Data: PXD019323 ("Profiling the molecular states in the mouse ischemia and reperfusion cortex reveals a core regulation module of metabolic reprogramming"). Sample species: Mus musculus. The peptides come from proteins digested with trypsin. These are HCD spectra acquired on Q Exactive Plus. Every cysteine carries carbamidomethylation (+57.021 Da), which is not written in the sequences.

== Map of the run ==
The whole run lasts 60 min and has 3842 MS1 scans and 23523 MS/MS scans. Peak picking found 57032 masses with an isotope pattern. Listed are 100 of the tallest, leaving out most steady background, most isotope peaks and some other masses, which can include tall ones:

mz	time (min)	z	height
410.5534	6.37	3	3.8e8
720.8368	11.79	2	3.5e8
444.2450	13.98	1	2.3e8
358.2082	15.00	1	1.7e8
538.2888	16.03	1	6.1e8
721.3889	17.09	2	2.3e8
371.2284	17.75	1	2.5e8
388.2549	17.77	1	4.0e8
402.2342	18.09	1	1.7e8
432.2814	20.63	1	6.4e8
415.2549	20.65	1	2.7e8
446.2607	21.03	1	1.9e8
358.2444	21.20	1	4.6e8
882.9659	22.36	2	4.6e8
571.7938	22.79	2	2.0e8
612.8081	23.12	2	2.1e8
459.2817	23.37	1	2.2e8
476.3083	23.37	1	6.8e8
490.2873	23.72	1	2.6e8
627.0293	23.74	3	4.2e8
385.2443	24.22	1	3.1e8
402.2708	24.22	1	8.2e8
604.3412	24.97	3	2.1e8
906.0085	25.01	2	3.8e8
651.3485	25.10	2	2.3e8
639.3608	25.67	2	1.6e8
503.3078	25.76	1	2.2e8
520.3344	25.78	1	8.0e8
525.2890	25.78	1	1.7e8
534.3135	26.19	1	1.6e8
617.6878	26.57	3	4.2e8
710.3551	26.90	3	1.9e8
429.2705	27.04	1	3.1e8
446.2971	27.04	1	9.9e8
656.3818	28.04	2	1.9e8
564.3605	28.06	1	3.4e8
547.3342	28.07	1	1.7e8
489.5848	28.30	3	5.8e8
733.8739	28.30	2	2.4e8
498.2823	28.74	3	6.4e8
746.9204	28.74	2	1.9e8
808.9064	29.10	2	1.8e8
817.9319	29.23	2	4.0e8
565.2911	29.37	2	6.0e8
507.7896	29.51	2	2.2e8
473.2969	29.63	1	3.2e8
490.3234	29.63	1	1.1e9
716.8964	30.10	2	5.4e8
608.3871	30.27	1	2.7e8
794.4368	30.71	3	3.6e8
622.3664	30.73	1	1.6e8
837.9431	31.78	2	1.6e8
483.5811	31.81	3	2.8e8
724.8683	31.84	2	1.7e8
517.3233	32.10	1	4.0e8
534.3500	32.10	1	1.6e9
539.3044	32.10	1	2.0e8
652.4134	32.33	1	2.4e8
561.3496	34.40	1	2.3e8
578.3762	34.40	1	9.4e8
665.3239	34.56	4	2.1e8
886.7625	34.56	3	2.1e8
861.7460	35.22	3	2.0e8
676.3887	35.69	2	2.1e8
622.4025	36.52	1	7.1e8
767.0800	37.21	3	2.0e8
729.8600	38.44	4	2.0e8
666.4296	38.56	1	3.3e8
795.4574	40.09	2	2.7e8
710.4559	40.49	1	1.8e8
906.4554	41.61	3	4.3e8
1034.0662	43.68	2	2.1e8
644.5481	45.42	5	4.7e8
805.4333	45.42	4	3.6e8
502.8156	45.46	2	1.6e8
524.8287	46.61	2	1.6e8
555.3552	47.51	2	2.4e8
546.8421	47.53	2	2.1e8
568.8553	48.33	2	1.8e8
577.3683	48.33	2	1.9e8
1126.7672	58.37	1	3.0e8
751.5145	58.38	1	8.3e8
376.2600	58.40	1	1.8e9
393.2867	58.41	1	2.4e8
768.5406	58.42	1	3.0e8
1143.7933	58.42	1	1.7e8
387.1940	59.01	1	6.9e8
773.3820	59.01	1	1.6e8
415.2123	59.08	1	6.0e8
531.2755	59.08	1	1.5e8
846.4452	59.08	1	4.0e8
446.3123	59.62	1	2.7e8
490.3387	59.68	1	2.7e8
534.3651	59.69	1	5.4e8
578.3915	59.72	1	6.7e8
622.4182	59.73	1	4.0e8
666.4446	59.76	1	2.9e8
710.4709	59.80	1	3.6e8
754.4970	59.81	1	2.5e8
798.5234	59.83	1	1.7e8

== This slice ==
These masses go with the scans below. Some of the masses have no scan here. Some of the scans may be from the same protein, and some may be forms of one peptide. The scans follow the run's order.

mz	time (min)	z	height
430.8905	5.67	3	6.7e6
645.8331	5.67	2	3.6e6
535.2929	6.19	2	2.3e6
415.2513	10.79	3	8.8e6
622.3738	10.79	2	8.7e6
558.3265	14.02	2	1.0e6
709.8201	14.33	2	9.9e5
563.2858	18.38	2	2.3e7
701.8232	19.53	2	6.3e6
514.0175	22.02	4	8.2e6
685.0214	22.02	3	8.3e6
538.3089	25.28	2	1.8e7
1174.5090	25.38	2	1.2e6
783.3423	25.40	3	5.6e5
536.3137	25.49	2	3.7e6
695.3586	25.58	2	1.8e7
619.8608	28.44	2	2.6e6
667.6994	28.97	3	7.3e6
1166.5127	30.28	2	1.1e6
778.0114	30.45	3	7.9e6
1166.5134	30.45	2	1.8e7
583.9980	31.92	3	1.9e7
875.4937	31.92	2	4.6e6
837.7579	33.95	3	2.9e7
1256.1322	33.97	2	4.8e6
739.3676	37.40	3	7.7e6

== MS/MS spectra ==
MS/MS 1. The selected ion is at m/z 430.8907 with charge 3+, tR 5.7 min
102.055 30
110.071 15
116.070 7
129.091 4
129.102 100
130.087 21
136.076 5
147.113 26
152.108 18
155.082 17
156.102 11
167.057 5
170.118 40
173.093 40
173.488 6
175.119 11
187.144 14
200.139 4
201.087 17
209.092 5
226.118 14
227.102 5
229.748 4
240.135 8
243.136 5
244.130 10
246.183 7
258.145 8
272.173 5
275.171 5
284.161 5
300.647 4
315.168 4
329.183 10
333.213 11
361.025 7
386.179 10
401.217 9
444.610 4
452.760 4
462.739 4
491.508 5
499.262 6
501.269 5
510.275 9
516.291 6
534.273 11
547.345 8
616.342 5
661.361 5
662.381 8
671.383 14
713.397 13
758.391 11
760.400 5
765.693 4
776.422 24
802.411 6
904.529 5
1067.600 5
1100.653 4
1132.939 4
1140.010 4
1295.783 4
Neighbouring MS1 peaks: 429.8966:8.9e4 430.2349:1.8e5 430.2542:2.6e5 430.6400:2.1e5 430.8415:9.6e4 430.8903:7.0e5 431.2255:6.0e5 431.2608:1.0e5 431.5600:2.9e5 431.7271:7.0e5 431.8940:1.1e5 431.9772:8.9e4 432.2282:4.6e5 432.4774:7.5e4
Putative peptide: AEADKNDK[+86.0368]SVK 90%
From: Heat shock protein HSP 90-alpha (Hsp90aa1, P07901)
Marked peaks:
129.10,y(1)-H2O
173.09,a(2)
102.06,Imm-E
147.11,y(1)
776.42,y(6)
130.09,y(1)-NH3
201.09,b(2)
333.21,y(3)
244.13,a(3)
510.28,y(8)^2
547.35,y(4)
662.38,y(5)
246.18,y(2)
501.27,y(8)-H2O^2
315.17,internal ADK
452.76,y(7)^2

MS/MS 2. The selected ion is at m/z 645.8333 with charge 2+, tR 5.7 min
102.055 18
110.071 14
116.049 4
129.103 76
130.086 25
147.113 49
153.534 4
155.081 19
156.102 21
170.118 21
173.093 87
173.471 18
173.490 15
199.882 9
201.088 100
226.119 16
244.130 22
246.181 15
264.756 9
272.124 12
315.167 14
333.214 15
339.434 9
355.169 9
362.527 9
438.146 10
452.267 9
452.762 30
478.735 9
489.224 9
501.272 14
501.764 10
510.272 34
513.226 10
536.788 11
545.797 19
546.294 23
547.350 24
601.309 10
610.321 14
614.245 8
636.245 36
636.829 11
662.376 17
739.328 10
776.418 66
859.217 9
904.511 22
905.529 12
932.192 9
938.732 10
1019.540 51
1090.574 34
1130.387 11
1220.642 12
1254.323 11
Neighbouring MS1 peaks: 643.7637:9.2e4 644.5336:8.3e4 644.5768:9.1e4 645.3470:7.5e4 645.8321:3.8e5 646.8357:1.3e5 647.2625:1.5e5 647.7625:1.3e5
Same neutral mass as scan 1, in a different charge state and at about the same time. The peaks in common include scan 1's y(1), y(2), y(3), y(4), y(5), y(6), y(7)^2 and y(8)^2.
Putative peptide: AEADKNDK[+86.0368]SVK 90%
From: Heat shock protein HSP 90-alpha (Hsp90aa1, P07901)
Marked peaks:
201.09,b(2)
173.09,a(2)
129.10,y(1)-H2O
776.42,y(6)
1019.54,y(8)
147.11,y(1)
510.27,y(8)^2
1090.57,y(9)
452.76,y(7)^2
130.09,y(1)-NH3
547.35,y(4)
546.29,y(9)^2 isotope
244.13,a(3)
904.51,y(7)
545.80,y(9)^2
102.06,Imm-E
662.38,y(5)
246.18,y(2)
333.21,y(3)
501.27,y(8)-H2O^2
315.17,internal ADK
610.32,y(10)^2
272.12,b(3)
636.83,parent-H2O^2
536.79,y(9)-H2O^2
601.31,y(10)-H2O^2
501.76,y(8)-NH3^2

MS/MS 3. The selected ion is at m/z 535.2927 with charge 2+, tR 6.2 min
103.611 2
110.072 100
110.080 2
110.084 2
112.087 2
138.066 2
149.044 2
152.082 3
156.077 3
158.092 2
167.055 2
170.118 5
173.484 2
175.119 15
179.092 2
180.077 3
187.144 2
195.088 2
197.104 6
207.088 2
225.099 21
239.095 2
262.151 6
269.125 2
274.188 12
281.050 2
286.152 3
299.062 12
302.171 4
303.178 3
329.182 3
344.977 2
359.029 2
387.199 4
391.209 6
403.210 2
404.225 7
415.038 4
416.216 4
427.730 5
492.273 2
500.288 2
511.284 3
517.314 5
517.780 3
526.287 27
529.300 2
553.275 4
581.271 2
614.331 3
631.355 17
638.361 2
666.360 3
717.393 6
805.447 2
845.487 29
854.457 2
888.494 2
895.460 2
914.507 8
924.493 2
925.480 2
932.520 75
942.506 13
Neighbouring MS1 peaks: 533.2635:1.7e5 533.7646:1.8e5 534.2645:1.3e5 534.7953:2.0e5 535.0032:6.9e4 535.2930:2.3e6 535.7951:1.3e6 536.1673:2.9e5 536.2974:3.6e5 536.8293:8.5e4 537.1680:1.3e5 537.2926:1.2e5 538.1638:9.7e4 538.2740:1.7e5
Putative peptide: HSK[+86.0368]NITQR 90%
From: Stress-associated endoplasmic reticulum protein 1 (Serp1, Q9Z1W5) (or a close relative)
Marked peaks:
110.07,Imm-H
932.52,y(7)
845.49,y(6)
526.29,parent-H2O^2
225.10,b(2)
631.36,y(5)
175.12,y(1)
914.51,y(7)-H2O
404.23,y(3)
197.10,a(2)
517.31,y(4)
553.28,b(4)
416.22,internal SK[+86.0368]N
302.17,internal SK[+86.0368]
387.20,y(3)-NH3
286.15,y(2)-NH3
303.18,y(2)
329.18,internal K[+86.0368]N
614.33,y(5)-NH3
666.36,b(5)
158.09,y(1)-NH3
529.30,internal SK[+86.0368]NI
638.36,a(5)
895.46,b(7)
207.09,b(2)-H2O
112.09,Imm-R-NH3
500.29,y(4)-NH3

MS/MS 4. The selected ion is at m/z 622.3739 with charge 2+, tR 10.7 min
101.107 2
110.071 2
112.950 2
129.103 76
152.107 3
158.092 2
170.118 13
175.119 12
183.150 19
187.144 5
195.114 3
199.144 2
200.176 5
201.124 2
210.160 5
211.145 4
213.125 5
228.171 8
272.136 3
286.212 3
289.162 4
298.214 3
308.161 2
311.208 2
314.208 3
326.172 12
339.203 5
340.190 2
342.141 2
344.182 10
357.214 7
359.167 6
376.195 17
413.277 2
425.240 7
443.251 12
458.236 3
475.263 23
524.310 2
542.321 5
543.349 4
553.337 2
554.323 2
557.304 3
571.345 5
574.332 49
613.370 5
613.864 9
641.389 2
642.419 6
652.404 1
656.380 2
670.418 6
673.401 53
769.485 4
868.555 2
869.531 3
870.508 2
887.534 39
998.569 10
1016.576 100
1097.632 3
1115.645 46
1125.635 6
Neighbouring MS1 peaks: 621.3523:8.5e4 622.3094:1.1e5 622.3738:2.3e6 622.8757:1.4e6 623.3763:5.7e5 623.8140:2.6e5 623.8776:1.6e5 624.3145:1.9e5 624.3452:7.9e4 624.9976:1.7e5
Putative peptide: KVEK[+86.0368]VVVSNR 90%
From: Heat shock protein HSP 90-alpha (Hsp90aa1, P07901)
Marked peaks:
1016.58,y(8)
673.40,y(6)
574.33,y(5)
1115.65,y(9)
887.53,y(7)
475.26,y(4)
376.20,y(3)
175.12,y(1)
443.25,internal VEK[+86.0368]
326.17,internal EK[+86.0368]-H2O
344.18,internal EK[+86.0368]
998.57,y(8)-H2O
613.86,parent-NH3^2
228.17,b(2)
425.24,internal VEK[+86.0368]-H2O
357.21,b(3)
670.42,b(5)
359.17,y(3)-NH3
642.42,a(5)
210.16,b(2)-H2O
571.35,b(4)
339.20,b(3)-H2O
200.18,a(2)
542.32,internal VEK[+86.0368]V
613.37,parent-H2O^2
211.15,b(2)-NH3
769.49,b(6)
543.35,a(4)
289.16,y(2)
272.14,y(2)-NH3
869.53,y(7)-H2O
298.21,internal VVV
286.21,internal K[+86.0368]V-CO
314.21,internal K[+86.0368]V
458.24,y(4)-NH3
557.30,y(5)-NH3
1097.63,y(9)-H2O
413.28,internal K[+86.0368]VV
199.14,internal VV
554.32,b(4)-NH3
656.38,y(6)-NH3
158.09,y(1)-NH3
868.56,b(7)
870.51,y(7)-NH3
101.11,a(1)
553.34,b(4)-H2O
340.19,b(3)-NH3
652.40,b(5)-H2O

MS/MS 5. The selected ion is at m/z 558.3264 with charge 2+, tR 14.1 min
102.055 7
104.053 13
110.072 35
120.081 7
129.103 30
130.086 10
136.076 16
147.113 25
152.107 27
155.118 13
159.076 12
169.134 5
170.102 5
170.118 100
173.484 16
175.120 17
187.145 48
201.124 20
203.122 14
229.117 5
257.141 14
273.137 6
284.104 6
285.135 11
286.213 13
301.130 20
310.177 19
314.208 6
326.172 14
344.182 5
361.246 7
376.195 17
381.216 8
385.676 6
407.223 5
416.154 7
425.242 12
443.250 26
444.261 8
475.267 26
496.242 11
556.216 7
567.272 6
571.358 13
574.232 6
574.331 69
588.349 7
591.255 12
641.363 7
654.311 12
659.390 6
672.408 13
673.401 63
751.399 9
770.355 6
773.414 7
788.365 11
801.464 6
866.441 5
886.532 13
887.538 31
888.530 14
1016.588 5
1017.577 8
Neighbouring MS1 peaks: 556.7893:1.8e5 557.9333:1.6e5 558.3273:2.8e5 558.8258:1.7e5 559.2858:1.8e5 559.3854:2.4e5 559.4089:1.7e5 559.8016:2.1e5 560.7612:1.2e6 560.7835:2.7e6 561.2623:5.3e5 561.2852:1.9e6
Against scan 4, the neutral mass is about 128.10 Da lighter. The peaks in common include that scan's y(1), y(3), y(4), y(5), y(6), y(7) and y(8). Shifted by that mass: scan 4's b(3) to 229.12 (b(2) here), b(4) to 443.25 (b(3) here).
Putative peptide: VEK[+86.0368]VVVSNR 90%
From: Heat shock protein HSP 90-alpha (Hsp90aa1, P07901)
Marked peaks:
574.33,y(5)
673.40,y(6)
887.54,y(7)
443.25,b(3)
475.27,y(4)
201.12,a(2)
175.12,y(1)
376.20,y(3)
425.24,b(3)-H2O
444.26,y(7)^2
102.06,Imm-E
1016.59,y(8)
229.12,b(2)

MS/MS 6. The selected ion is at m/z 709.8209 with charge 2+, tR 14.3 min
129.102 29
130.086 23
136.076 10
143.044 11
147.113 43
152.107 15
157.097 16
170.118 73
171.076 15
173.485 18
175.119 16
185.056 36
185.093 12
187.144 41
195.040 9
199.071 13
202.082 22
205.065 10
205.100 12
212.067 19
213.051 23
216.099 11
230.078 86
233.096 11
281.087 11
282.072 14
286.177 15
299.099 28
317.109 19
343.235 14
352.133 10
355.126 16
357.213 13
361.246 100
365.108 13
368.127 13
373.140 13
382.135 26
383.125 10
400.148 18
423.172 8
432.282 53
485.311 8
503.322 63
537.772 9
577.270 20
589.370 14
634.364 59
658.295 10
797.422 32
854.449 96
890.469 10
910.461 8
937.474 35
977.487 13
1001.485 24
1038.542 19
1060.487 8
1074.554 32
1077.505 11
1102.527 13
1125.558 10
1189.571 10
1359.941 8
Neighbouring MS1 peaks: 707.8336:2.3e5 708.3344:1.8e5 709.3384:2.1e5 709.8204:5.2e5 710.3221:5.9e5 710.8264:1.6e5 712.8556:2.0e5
Putative peptide: DNSTM[+15.9949]GYMAAK[+86.0368]K 90%
From: Heat shock protein HSP 90-alpha (Hsp90aa1, P07901)
Marked peaks:
361.25,y(2)
854.45,y(7)
230.08,b(2)
503.32,y(4)
634.36,y(5)
432.28,y(3)
147.11,y(1)
797.42,y(6)
129.10,y(1)-H2O
299.10,b(3)-H2O
1001.49,y(8)
213.05,b(2)-NH3
130.09,y(1)-NH3
202.08,a(2)
317.11,b(3)
212.07,b(2)-H2O
400.15,b(4)-H2O
286.18,internal AK[+86.0368]
343.24,y(2)-H2O
357.21,internal AAK[+86.0368]
368.13,internal M[+15.9949]GY
1102.53,y(9)
1125.56,y(10)-CH4SO
136.08,Imm-Y
205.07,internal M[+15.9949]G
352.13,internal GYM
1189.57,y(10)
485.31,y(4)-H2O
423.17,internal GYMA

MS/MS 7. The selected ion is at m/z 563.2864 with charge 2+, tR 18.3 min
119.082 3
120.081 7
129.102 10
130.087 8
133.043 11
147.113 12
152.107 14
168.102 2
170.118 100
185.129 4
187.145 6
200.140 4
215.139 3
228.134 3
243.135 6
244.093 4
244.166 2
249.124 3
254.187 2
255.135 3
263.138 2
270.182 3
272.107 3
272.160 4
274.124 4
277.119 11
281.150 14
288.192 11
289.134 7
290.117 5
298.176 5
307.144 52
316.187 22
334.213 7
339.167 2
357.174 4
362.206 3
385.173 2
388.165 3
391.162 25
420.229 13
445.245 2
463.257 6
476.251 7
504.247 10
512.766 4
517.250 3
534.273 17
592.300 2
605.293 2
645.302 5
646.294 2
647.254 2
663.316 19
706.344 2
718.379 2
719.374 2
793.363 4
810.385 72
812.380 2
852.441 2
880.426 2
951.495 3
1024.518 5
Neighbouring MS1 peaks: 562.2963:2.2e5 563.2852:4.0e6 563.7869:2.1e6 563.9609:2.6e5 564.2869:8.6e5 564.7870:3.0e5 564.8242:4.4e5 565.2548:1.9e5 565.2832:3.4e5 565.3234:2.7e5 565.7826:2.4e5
Putative peptide: TK[+86.0368]FENLCK 90%
From: Heat shock protein HSP 90-alpha (Hsp90aa1, P07901)
Marked peaks:
810.39,y(6)
307.14,y(2)
391.16,internal FEN
316.19,b(2)
663.32,y(5)
534.27,y(4)
420.23,y(3)
147.11,y(1)
277.12,internal FE
288.19,a(2)
133.04,Imm-C(cam)
129.10,y(1)-H2O
504.25,y(7)-NH3^2
130.09,y(1)-NH3
334.21,internal K[+86.0368]F-CO
289.13,y(2)-H2O
120.08,Imm-F
463.26,b(3)
298.18,b(2)-H2O
1024.52,y(7)
645.30,y(5)-H2O
290.12,y(2)-NH3
274.12,internal LC
200.14,internal NL-CO
793.36,y(6)-NH3
512.77,y(7)^2
244.09,internal EN
517.25,y(4)-NH3
249.12,internal FE-CO
362.21,internal K[+86.0368]F
228.13,internal NL
388.17,internal NLC
646.29,y(5)-NH3
605.29,internal K[+86.0368]FEN
592.30,b(4)
706.34,b(5)
445.25,b(3)-H2O

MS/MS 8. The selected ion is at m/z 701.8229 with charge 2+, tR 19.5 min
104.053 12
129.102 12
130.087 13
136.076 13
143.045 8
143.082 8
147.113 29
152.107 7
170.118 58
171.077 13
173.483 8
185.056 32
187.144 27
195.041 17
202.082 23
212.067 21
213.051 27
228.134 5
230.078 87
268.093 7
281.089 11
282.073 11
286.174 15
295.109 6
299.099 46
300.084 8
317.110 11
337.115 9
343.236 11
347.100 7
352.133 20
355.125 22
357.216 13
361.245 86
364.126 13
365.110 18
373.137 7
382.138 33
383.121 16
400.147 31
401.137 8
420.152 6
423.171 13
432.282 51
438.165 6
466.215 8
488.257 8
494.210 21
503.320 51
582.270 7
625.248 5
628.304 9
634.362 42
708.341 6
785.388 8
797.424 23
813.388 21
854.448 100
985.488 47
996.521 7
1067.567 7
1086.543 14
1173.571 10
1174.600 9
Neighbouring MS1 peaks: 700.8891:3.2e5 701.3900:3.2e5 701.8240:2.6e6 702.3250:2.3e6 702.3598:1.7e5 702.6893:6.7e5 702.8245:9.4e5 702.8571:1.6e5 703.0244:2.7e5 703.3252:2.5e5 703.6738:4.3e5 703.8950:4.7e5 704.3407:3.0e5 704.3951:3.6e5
Against scan 6, the neutral mass is about 16.00 Da lighter. Recurring here: scan 6's b(3), y(1), y(2), y(3), y(4), y(5), y(6) and y(7). Shifted by that mass: that scan's y(8) to 985.49, y(9) to 1086.54, y(10) to 1173.57.
Putative peptide: DNSTMGYMAAK[+86.0368]K 90%
From: Heat shock protein HSP 90-alpha (Hsp90aa1, P07901)
Marked peaks:
854.45,y(7)
230.08,b(2)
361.25,y(2)
432.28,y(3)
503.32,y(4)
985.49,y(8)
299.10,b(3)-H2O
634.36,y(5)
400.15,b(4)-H2O
147.11,y(1)
213.05,b(2)-NH3
202.08,a(2)
797.42,y(6)
212.07,b(2)-H2O
352.13,internal MGY
1086.54,y(9)
130.09,y(1)-NH3
423.17,internal GYMA
357.22,internal AAK[+86.0368]
136.08,Imm-Y
104.05,Imm-M
129.10,y(1)-H2O
343.24,y(2)-H2O
317.11,b(3)
1173.57,y(10)
488.26,internal MAAK[+86.0368]
143.08,internal AA
300.08,b(3)-NH3

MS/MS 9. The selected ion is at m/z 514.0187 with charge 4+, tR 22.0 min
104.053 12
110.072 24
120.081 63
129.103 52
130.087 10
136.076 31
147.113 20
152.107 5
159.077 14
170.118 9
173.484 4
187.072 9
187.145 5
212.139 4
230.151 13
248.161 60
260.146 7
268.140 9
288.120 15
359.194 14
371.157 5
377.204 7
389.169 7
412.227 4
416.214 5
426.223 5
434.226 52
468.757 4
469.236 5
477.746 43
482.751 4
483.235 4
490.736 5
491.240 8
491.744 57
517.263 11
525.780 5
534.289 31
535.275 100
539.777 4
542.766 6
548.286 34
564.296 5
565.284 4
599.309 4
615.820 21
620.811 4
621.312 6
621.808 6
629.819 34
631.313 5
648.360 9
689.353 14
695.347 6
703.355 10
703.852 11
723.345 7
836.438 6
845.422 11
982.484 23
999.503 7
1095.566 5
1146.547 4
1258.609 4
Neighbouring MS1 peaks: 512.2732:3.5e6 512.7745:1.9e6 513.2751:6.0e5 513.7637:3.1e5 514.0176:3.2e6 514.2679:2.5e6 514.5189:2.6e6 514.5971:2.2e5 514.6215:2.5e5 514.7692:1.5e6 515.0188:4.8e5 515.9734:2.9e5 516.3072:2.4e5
Putative peptide: MKENQK[+86.0368]HIYFITGETK 85%
From: Heat shock protein HSP 90-alpha (Hsp90aa1, P07901)
Marked peaks:
535.28,y(5)
120.08,Imm-F
248.16,y(2)
491.74,b(7)^2
129.10,y(1)-H2O
434.23,y(4)
548.29,b(8)^2
629.82,b(9)^2
136.08,Imm-Y
110.07,Imm-H
982.48,b(7)
147.11,y(1)
288.12,internal TGE
159.08,internal TG
359.19,y(3)-H2O
230.15,y(2)-H2O
104.05,Imm-M
703.85,b(10)^2 isotope
845.42,b(6)
517.26,y(5)-H2O
130.09,y(1)-NH3
703.36,b(10)^2
268.14,y(5)^2
648.36,y(6)
187.07,internal GE
389.17,internal TGET
377.20,y(3)
260.15,b(2)
621.81,b(9)-H2O^2 2nd isotope
621.31,b(9)-H2O^2 isotope
416.21,y(4)-H2O
1095.57,b(8)
469.24,b(10)^3
620.81,b(9)-H2O^2
539.78,b(8)-NH3^2
483.24,b(7)-NH3^2

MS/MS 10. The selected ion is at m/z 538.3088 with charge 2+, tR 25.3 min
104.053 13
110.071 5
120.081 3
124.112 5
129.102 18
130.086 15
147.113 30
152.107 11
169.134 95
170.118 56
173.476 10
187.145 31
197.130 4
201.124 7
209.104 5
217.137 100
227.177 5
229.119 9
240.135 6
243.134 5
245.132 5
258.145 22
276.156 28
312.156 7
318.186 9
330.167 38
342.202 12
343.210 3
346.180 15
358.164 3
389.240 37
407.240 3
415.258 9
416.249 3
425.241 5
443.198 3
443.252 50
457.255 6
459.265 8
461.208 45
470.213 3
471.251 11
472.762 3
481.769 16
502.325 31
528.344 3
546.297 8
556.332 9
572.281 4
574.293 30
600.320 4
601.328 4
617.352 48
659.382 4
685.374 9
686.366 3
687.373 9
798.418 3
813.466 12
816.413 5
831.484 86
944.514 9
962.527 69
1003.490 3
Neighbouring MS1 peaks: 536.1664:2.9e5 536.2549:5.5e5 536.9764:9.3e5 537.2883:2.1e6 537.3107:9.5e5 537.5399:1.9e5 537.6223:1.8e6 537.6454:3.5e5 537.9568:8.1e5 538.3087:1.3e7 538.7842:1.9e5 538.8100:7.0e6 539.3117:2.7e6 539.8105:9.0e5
Putative peptide: IMK[+86.0368]DILEK 90%
From: Heat shock protein HSP 90-alpha (Hsp90aa1, P07901)
Marked peaks:
217.14,a(2)
831.48,y(6)
962.53,y(7)
443.25,internal K[+86.0368]DI
617.35,y(5)
461.21,internal MK[+86.0368]D
330.17,internal K[+86.0368]D
389.24,y(3)
502.33,y(4)
574.29,b(4)
147.11,y(1)
276.16,y(2)
258.15,y(2)-H2O
129.10,y(1)-H2O
481.77,y(7)^2
346.18,internal MK[+86.0368]
130.09,y(1)-NH3
104.05,Imm-M
342.20,internal DIL
813.47,y(6)-H2O
556.33,internal K[+86.0368]DIL
229.12,internal DI
687.37,b(5)
944.51,y(7)-H2O
318.19,internal MK[+86.0368]-CO
546.30,a(4)
459.27,b(3)
201.12,internal DI-CO
243.13,internal LE
245.13,b(2)
227.18,internal IL
600.32,y(5)-NH3
659.38,a(5)
407.24,y(6)-H2O^2
416.25,y(6)^2
472.76,y(7)-H2O^2

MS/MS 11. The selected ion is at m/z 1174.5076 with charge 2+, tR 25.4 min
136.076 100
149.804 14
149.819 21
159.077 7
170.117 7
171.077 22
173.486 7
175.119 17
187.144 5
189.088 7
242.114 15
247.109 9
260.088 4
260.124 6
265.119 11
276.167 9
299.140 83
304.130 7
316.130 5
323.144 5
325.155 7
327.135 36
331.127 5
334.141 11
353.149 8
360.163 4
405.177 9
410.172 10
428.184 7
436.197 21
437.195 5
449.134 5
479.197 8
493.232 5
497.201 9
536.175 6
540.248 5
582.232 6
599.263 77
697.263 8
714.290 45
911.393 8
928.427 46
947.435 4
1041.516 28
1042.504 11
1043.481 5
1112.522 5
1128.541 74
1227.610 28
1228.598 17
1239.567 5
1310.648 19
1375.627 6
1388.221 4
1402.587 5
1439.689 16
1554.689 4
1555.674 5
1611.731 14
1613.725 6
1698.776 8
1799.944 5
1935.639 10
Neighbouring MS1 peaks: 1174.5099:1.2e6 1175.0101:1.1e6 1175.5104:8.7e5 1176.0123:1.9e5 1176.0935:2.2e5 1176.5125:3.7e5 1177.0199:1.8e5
Putative peptide: YYTSASGDEM[+15.9949]VSLK[+86.0368]DYCTR 90%
From: Heat shock protein HSP 90-alpha (Hsp90aa1, P07901)
Marked peaks:
136.08,Imm-Y
299.14,a(2)
599.26,y(4)
1128.54,y(8)
928.43,y(6)
714.29,y(5)
327.14,b(2)
1041.52,y(7)
1227.61,y(9)
171.08,internal TS-H2O
436.20,y(3)
1310.65,y(10)-CH4SO
175.12,y(1)
1439.69,y(11)-CH4SO
242.11,internal TSA-H2O
1611.73,y(13)-CH4SO
265.12,internal YT
410.17,b(3)-H2O
247.11,internal YT-H2O
497.20,b(4)-H2O
276.17,y(2)
697.26,y(5)-NH3
911.39,y(6)-NH3
1698.78,y(14)-CH4SO
428.18,b(3)
159.08,internal SA
189.09,internal TS
582.23,y(4)-NH3
260.12,internal TSA
331.13,internal ASGD
493.23,internal K[+86.0368]DY
449.13,internal GDEM[+15.9949]
1402.59,b(13)-H2O
260.09,internal SGD

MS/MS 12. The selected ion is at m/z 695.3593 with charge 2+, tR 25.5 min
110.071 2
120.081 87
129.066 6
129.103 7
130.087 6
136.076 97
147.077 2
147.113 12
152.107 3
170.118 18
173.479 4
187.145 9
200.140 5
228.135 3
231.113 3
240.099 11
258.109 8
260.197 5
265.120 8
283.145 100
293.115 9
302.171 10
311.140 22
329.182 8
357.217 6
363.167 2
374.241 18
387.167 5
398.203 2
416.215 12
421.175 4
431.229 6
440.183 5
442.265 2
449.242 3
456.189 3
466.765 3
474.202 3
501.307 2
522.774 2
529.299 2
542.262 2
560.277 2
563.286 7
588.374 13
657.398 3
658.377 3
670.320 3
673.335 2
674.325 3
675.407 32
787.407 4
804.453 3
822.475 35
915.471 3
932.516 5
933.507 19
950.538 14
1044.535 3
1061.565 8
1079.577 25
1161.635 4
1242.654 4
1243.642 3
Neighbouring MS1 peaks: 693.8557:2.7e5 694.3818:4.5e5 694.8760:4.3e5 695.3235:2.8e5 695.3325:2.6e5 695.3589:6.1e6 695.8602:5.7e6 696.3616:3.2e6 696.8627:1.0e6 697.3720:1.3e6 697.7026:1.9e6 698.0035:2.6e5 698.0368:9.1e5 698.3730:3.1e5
Putative peptide: FYEQFSK[+86.0368]NIK 90%
From: Heat shock protein HSP 90-alpha (Hsp90aa1, P07901)
Marked peaks:
283.15,a(2)
136.08,Imm-Y
120.08,Imm-F
822.48,y(6)
675.41,y(5)
1079.58,y(8)
311.14,b(2)
933.51,y(7)-NH3
374.24,y(3)
950.54,y(7)
588.37,y(4)
416.22,internal SK[+86.0368]N
147.11,y(1)
240.10,internal EQ-H2O
302.17,internal SK[+86.0368]
293.12,internal YE
258.11,internal EQ
329.18,internal K[+86.0368]N
265.12,internal YE-CO
1061.57,y(8)-H2O
129.10,y(1)-H2O
563.29,internal FSK[+86.0368]N
357.22,y(3)-NH3
130.09,y(1)-NH3
431.23,internal FSK[+86.0368]-H2O
260.20,y(2)
200.14,internal NI-CO
440.18,b(3)
932.52,y(7)-H2O
421.18,internal YEQ
658.38,y(5)-NH3
449.24,internal FSK[+86.0368]
657.40,y(5)-H2O
228.14,internal NI
466.77,y(7)-H2O^2
363.17,internal QFS
398.20,internal SK[+86.0368]N-H2O
442.27,internal K[+86.0368]NI
529.30,internal SK[+86.0368]NI

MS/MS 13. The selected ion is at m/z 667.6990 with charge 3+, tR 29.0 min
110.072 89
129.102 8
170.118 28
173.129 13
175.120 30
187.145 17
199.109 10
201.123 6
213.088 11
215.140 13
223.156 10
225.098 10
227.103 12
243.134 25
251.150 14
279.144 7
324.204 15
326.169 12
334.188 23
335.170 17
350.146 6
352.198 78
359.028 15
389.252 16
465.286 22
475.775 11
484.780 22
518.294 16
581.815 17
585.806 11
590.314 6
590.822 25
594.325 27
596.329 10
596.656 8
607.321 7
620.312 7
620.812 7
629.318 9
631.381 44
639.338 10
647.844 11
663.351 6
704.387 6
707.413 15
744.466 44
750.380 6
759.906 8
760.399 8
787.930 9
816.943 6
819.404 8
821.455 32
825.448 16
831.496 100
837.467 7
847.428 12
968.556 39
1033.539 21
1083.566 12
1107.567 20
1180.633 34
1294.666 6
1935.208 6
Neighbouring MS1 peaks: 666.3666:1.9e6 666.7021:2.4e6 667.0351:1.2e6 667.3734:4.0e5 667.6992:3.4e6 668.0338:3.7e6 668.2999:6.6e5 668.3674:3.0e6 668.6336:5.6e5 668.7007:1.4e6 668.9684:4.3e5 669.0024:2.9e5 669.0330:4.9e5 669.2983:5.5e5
Putative peptide: K[+86.0368]HLEINPDHSIIETLR 90%
From: Heat shock protein HSP 90-alpha (Hsp90aa1, P07901)
Marked peaks:
831.50,y(7)
110.07,Imm-H
352.20,b(2)
744.47,y(6)
631.38,y(5)
968.56,y(8)
1180.63,y(10)
821.46,b(6)
175.12,y(1)
594.33,b(4)
243.13,internal LE
590.82,y(10)^2
334.19,b(2)-H2O
465.29,b(3)
484.78,y(8)^2
1033.54,b(8)
187.15,a(1)
335.17,b(2)-NH3
581.82,y(10)-H2O^2
825.45,y(14)^2
518.29,y(4)
389.25,y(3)
324.20,a(2)
707.41,b(5)
251.15,internal HL
215.14,internal TL
173.13,internal SI-CO
1083.57,y(9)
647.84,y(11)^2
475.78,y(8)-H2O^2
213.09,internal PD
585.81,b(9)^2
225.10,internal HS
639.34,y(11)-NH3^2
223.16,internal HL-CO
629.32,b(10)^2
760.40,y(13)-NH3^2
759.91,y(13)-H2O^2
620.81,b(10)-NH3^2
620.31,b(10)-H2O^2
663.35,internal PDHSII
1294.67,y(11)
350.15,internal PDH
816.94,y(14)-NH3^2
201.12,internal SI
704.39,y(12)^2

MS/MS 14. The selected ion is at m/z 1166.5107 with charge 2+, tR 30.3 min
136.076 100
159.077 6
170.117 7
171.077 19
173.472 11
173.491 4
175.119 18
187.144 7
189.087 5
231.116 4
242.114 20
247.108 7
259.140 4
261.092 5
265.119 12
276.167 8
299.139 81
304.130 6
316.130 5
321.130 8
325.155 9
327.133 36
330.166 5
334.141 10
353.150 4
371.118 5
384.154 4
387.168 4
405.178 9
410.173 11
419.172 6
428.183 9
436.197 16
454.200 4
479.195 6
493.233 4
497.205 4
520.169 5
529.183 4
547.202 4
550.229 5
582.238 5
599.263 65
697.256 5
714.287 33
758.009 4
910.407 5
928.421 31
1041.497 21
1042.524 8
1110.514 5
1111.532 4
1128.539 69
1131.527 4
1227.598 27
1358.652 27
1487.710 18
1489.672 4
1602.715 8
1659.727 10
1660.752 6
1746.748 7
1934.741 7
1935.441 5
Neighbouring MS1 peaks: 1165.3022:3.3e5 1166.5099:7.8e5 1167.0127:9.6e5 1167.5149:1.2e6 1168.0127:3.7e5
Relative to scan 11, the neutral mass is about 15.99 Da lighter. The peaks in common include scan 11's y(2), y(3), y(4), y(5), y(6), y(7), y(8) and y(9).
Putative peptide: YYTSASGDEMVSLK[+86.0368]DYCTR 90%
From: Heat shock protein HSP 90-alpha (Hsp90aa1, P07901)
Marked peaks:
136.08,Imm-Y
299.14,a(2)
1128.54,y(8)
599.26,y(4)
327.13,b(2)
714.29,y(5)
928.42,y(6)
1358.65,y(10)
1227.60,y(9)
1041.50,y(7)
171.08,internal TS-H2O
1487.71,y(11)
175.12,y(1)
436.20,y(3)
265.12,internal YT
410.17,b(3)-H2O
1659.73,y(13)
428.18,b(3)
276.17,y(2)
1602.72,y(12)
247.11,internal YT-H2O
1746.75,y(14)
159.08,internal SA
419.17,y(3)-NH3
582.24,y(4)-NH3
330.17,internal K[+86.0368]D
910.41,y(6)-H2O
261.09,internal EM
189.09,internal TS
697.26,y(5)-NH3
1110.51,y(8)-H2O
497.21,b(4)-H2O
231.12,internal MV
493.23,internal K[+86.0368]DY
259.14,y(2)-NH3

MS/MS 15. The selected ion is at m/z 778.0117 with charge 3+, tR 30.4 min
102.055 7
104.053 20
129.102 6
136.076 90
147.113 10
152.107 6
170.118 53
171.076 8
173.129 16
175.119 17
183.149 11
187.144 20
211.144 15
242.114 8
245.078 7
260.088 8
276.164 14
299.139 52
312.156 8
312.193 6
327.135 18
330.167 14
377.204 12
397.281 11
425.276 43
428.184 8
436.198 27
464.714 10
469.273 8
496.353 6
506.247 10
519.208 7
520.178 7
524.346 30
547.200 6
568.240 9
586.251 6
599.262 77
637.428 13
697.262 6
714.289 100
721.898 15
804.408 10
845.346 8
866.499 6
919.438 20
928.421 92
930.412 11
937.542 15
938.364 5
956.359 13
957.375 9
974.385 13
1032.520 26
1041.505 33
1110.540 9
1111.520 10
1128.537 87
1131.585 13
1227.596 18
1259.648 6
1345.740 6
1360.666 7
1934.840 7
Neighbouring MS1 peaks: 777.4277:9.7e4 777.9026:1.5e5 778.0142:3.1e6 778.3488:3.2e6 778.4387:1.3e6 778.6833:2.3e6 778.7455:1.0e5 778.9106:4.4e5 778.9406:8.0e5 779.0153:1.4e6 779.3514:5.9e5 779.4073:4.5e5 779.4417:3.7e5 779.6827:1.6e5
Same neutral mass as scan 14, in a different charge state and at about the same time. Recurring here: that scan's y(2), y(3), y(4), y(5), y(6), y(7), y(8) and y(9).
Putative peptide: YYTSASGDEMVSLK[+86.0368]DYCTR 90%
From: Heat shock protein HSP 90-alpha (Hsp90aa1, P07901)
Marked peaks:
714.29,y(5)
928.42,y(6)
136.08,Imm-Y
1128.54,y(8)
599.26,y(4)
299.14,a(2)
1041.51,y(7)
436.20,y(3)
104.05,Imm-M
327.14,b(2)
1227.60,y(9)
175.12,y(1)
276.16,y(2)
330.17,internal K[+86.0368]D
956.36,b(9)-H2O
974.39,b(9)
1111.52,y(8)-NH3
464.71,y(6)^2
568.24,b(5)-H2O
428.18,b(3)
260.09,internal SGD
102.06,Imm-E
245.08,internal DE
697.26,y(5)-NH3
586.25,b(5)

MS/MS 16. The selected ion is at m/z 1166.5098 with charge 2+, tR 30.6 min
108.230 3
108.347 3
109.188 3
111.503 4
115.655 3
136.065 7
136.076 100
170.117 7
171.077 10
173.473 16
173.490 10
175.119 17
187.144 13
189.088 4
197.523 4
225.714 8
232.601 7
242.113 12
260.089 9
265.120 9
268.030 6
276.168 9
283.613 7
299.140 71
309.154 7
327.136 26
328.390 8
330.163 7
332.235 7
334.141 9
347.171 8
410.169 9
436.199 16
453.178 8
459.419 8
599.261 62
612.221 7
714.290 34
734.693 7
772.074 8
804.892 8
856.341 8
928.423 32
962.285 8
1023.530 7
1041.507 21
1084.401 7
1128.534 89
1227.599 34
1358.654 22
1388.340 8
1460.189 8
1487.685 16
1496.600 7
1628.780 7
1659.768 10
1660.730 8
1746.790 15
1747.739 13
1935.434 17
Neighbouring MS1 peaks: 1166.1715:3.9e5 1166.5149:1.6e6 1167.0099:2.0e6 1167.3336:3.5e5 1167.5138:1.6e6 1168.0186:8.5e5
The same precursor as scan 14 and at about the same time. Shared peaks include scan 14's y(4), y(5), y(6), y(7), y(8), y(9), y(10) and y(11).
Putative peptide: YYTSASGDEMVSLK[+86.0368]DYCTR 90%
From: Heat shock protein HSP 90-alpha (Hsp90aa1, P07901)
Marked peaks:
136.08,Imm-Y
1128.53,y(8)
299.14,a(2)
599.26,y(4)
714.29,y(5)
1227.60,y(9)
928.42,y(6)
327.14,b(2)
1358.65,y(10)
1041.51,y(7)
175.12,y(1)
436.20,y(3)
1487.69,y(11)
1746.79,y(14)
1659.77,y(13)
171.08,internal TS-H2O
265.12,internal YT
410.17,b(3)-H2O
276.17,y(2)
260.09,internal SGD
189.09,internal TS

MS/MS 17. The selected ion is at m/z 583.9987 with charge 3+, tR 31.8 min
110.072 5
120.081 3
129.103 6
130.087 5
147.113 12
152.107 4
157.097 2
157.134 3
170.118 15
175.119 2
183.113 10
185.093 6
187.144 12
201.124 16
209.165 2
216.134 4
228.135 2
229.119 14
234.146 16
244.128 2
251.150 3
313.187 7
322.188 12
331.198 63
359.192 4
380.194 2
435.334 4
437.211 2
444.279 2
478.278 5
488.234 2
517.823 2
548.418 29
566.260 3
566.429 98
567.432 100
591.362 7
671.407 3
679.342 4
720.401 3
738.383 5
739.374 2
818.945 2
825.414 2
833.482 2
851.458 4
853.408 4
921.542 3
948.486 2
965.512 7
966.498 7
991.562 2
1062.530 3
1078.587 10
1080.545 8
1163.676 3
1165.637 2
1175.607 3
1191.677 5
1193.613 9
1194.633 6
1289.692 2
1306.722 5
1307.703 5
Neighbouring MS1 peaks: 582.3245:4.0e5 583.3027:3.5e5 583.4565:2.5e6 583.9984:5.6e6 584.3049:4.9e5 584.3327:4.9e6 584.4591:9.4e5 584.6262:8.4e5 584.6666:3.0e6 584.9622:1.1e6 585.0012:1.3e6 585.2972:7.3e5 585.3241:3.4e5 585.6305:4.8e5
Putative peptide: LDSGK[+86.0368]ELHINLIPSK 85%
From: Heat shock protein HSP 90-alpha (Hsp90aa1, P07901)
Marked peaks:
331.20,y(3)
201.12,a(2)
234.15,y(2)
229.12,b(2)
147.11,y(1)
1193.61,b(10)
966.50,b(8)
313.19,y(3)-H2O
129.10,y(1)-H2O
478.28,internal LHIN
130.09,y(1)-NH3
110.07,Imm-H
1306.72,b(11)
216.13,y(2)-H2O
359.19,internal SGK[+86.0368]
921.54,y(8)
1175.61,b(10)-H2O
1163.68,y(10)
671.41,y(6)
1062.53,b(9)-NH3
444.28,y(4)
157.10,y(3)-H2O^2
1289.69,b(11)-NH3
818.95,y(14)^2
488.23,internal SGK[+86.0368]E
948.49,b(8)-H2O
517.82,y(9)^2
380.19,internal ELH

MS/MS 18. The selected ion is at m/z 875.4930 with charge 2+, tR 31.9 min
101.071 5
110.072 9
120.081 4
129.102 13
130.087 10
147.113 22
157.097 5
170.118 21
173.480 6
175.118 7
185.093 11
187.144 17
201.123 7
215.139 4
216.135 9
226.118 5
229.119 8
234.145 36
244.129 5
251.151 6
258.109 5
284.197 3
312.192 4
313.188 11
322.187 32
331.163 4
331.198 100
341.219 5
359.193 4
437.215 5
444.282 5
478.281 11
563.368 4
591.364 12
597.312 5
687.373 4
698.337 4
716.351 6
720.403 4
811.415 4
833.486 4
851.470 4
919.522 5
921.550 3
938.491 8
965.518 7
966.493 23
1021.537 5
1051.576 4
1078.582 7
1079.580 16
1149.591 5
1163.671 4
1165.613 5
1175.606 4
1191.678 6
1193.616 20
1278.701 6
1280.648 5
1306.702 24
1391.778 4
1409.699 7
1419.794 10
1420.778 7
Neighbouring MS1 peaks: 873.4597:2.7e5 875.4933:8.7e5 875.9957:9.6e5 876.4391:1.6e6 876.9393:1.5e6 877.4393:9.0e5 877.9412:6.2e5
Same neutral mass as scan 17, in a different charge state and at about the same time. Recurring here: that scan's b(10), b(11), y(1), y(2), y(3), y(4), y(8) and y(10).
Putative peptide: LDSGK[+86.0368]ELHINLIPSK 65%
From: Heat shock protein HSP 90-alpha (Hsp90aa1, P07901), if the peptide is right
Marked peaks:
331.20,y(3)
234.15,y(2)
1306.70,b(11)
966.49,b(8)
147.11,y(1)
1193.62,b(10)
1079.58,b(9)
129.10,y(1)-H2O
313.19,y(3)-H2O
478.28,internal LHIN
185.09,internal PS
1419.79,b(12)
130.09,y(1)-NH3
216.14,y(2)-H2O
110.07,Imm-H
938.49,a(8)
229.12,b(2)
201.12,a(2)
1278.70,a(11)
716.35,b(6)
251.15,internal LH
444.28,y(4)
157.10,internal PS-CO
341.22,internal INL
597.31,b(10)^2
698.34,b(6)-H2O
811.42,b(7)-H2O
1175.61,b(10)-H2O
359.19,internal SGK[+86.0368]
1163.67,y(10)
1051.58,a(9)
921.55,y(8)

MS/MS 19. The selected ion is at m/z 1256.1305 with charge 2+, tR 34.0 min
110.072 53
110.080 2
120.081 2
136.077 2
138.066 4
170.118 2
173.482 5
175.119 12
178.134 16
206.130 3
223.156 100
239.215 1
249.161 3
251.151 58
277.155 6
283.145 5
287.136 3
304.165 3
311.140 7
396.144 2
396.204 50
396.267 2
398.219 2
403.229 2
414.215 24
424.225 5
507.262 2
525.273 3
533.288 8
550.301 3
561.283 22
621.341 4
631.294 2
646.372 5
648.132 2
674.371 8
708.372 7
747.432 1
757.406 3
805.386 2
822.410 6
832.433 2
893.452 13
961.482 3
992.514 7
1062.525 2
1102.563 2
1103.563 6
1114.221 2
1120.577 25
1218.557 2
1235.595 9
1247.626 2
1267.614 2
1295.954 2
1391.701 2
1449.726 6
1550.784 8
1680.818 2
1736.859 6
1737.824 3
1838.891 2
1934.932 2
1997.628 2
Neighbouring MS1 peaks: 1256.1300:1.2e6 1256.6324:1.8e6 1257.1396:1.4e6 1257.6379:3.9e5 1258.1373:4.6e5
Putative peptide: HIYFITGETK[+86.0368]DQVANSAFVER 90%
From: Heat shock protein HSP 90-alpha (Hsp90aa1, P07901)
Marked peaks:
223.16,a(2)
251.15,b(2)
110.07,Imm-H
396.20,b(3)-H2O
1120.58,y(10)
414.22,b(3)
561.28,b(4)
893.45,y(8)
175.12,y(1)
1235.60,y(11)
533.29,a(4)
674.37,b(5)
1550.78,y(13)
708.37,y(6)
311.14,internal YF
992.51,y(9)
822.41,y(7)
277.16,internal IY
1449.73,y(12)
1103.56,y(10)-NH3
1736.86,y(15)
646.37,a(5)
424.23,internal IYF
283.15,internal YF-CO
621.34,y(5)
757.41,b(6)-H2O
287.14,y(2)-NH3
249.16,internal IY-CO
525.27,internal YFIT
304.17,y(2)
550.30,y(4)
961.48,b(8)
403.23,y(3)
805.39,y(7)-NH3
1391.70,b(11)
1102.56,y(10)-H2O
136.08,Imm-Y
120.08,Imm-F
832.43,b(7)
1247.63,parent-NH3^2
1062.53,b(9)
1218.56,y(11)-NH3

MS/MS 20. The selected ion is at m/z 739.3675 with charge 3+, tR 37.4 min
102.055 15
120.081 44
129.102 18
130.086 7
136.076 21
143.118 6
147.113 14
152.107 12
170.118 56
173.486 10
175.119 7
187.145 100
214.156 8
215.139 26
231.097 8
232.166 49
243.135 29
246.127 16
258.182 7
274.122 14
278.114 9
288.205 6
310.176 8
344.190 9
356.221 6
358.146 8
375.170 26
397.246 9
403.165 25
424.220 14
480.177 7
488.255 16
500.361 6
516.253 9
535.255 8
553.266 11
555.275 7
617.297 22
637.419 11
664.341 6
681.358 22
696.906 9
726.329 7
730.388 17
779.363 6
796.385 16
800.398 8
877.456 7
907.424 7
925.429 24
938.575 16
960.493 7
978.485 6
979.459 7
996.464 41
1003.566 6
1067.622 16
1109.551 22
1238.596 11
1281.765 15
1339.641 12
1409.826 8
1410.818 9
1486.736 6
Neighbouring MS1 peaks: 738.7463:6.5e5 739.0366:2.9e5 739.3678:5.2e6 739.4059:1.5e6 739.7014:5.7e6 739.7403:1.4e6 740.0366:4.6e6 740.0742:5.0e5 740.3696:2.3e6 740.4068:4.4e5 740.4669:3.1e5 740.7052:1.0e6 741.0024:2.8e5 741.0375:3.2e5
Putative peptide: K[+86.0368]CLELFTELAEDKENYK 90%
From: Heat shock protein HSP 90-alpha (Hsp90aa1, P07901)
Marked peaks:
187.15,a(1)
120.08,Imm-F
996.46,y(8)
243.14,internal LE
375.17,b(2)
215.14,internal LE-CO
403.17,internal CLE
925.43,y(7)
1109.55,y(9)
681.36,y(5)
617.30,b(4)
136.08,Imm-Y
129.10,y(1)-H2O
730.39,b(5)
796.39,y(6)
246.13,internal CL-CO
488.26,b(3)
102.06,Imm-E
424.22,y(3)
147.11,y(1)
274.12,internal CL
1339.64,y(11)
553.27,y(4)
1238.60,y(10)
516.25,internal CLEL
278.11,internal NY
358.15,b(2)-NH3
310.18,y(2)
535.26,y(4)-H2O
800.40,y(13)^2
231.10,internal TE
130.09,y(1)-NH3
960.49,b(7)-H2O
877.46,b(6)
555.28,y(9)^2
907.42,y(7)-H2O
356.22,internal LEL
779.36,y(6)-NH3

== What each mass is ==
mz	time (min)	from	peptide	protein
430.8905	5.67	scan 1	AEADKNDK[+86.0368]SVK	Hsp90aa1
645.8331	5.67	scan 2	AEADKNDK[+86.0368]SVK	Hsp90aa1
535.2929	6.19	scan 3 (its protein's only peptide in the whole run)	HSK[+86.0368]NITQR	Serp1 (or a close relative) (rests on one peptide)
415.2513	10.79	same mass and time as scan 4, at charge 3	KVEK[+86.0368]VVVSNR	Hsp90aa1
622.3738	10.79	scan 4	KVEK[+86.0368]VVVSNR	Hsp90aa1
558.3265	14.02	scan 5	VEK[+86.0368]VVVSNR	Hsp90aa1
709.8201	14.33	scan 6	DNSTM[+15.9949]GYMAAK[+86.0368]K	Hsp90aa1
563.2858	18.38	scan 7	TK[+86.0368]FENLCK	Hsp90aa1
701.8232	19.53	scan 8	DNSTMGYMAAK[+86.0368]K	Hsp90aa1
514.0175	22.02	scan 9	MKENQK[+86.0368]HIYFITGETK	Hsp90aa1
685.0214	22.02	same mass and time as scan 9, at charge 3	MKENQK[+86.0368]HIYFITGETK	Hsp90aa1
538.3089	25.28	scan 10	IMK[+86.0368]DILEK	Hsp90aa1
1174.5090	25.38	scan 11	YYTSASGDEM[+15.9949]VSLK[+86.0368]DYCTR	Hsp90aa1
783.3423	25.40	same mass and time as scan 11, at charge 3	YYTSASGDEM[+15.9949]VSLK[+86.0368]DYCTR	Hsp90aa1
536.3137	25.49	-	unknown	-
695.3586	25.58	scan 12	FYEQFSK[+86.0368]NIK	Hsp90aa1
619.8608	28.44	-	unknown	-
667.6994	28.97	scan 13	K[+86.0368]HLEINPDHSIIETLR	Hsp90aa1
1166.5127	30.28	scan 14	YYTSASGDEMVSLK[+86.0368]DYCTR	Hsp90aa1
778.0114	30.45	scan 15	YYTSASGDEMVSLK[+86.0368]DYCTR	Hsp90aa1
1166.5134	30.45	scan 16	YYTSASGDEMVSLK[+86.0368]DYCTR	Hsp90aa1
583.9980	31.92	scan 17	LDSGK[+86.0368]ELHINLIPSK	Hsp90aa1
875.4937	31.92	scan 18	LDSGK[+86.0368]ELHINLIPSK (uncertain)	Hsp90aa1, if the peptide is right
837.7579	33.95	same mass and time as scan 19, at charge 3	HIYFITGETK[+86.0368]DQVANSAFVER	Hsp90aa1
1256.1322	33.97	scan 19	HIYFITGETK[+86.0368]DQVANSAFVER	Hsp90aa1
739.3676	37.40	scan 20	K[+86.0368]CLELFTELAEDKENYK	Hsp90aa1

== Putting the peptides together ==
- Scans 1, 2, 4, 5, 6, 7, 8, 9, 10, 11, 12, 13, 14, 15, 16, 17, 19 and 20: 13 peptides of Heat shock protein HSP 90-alpha (Hsp90aa1, P07901). These scans cover residues 70-84, 420-436, 438-447, 466-511, 567-592, 622-648 and 651-661 of its 733 residues. Scan 18 may belong here too.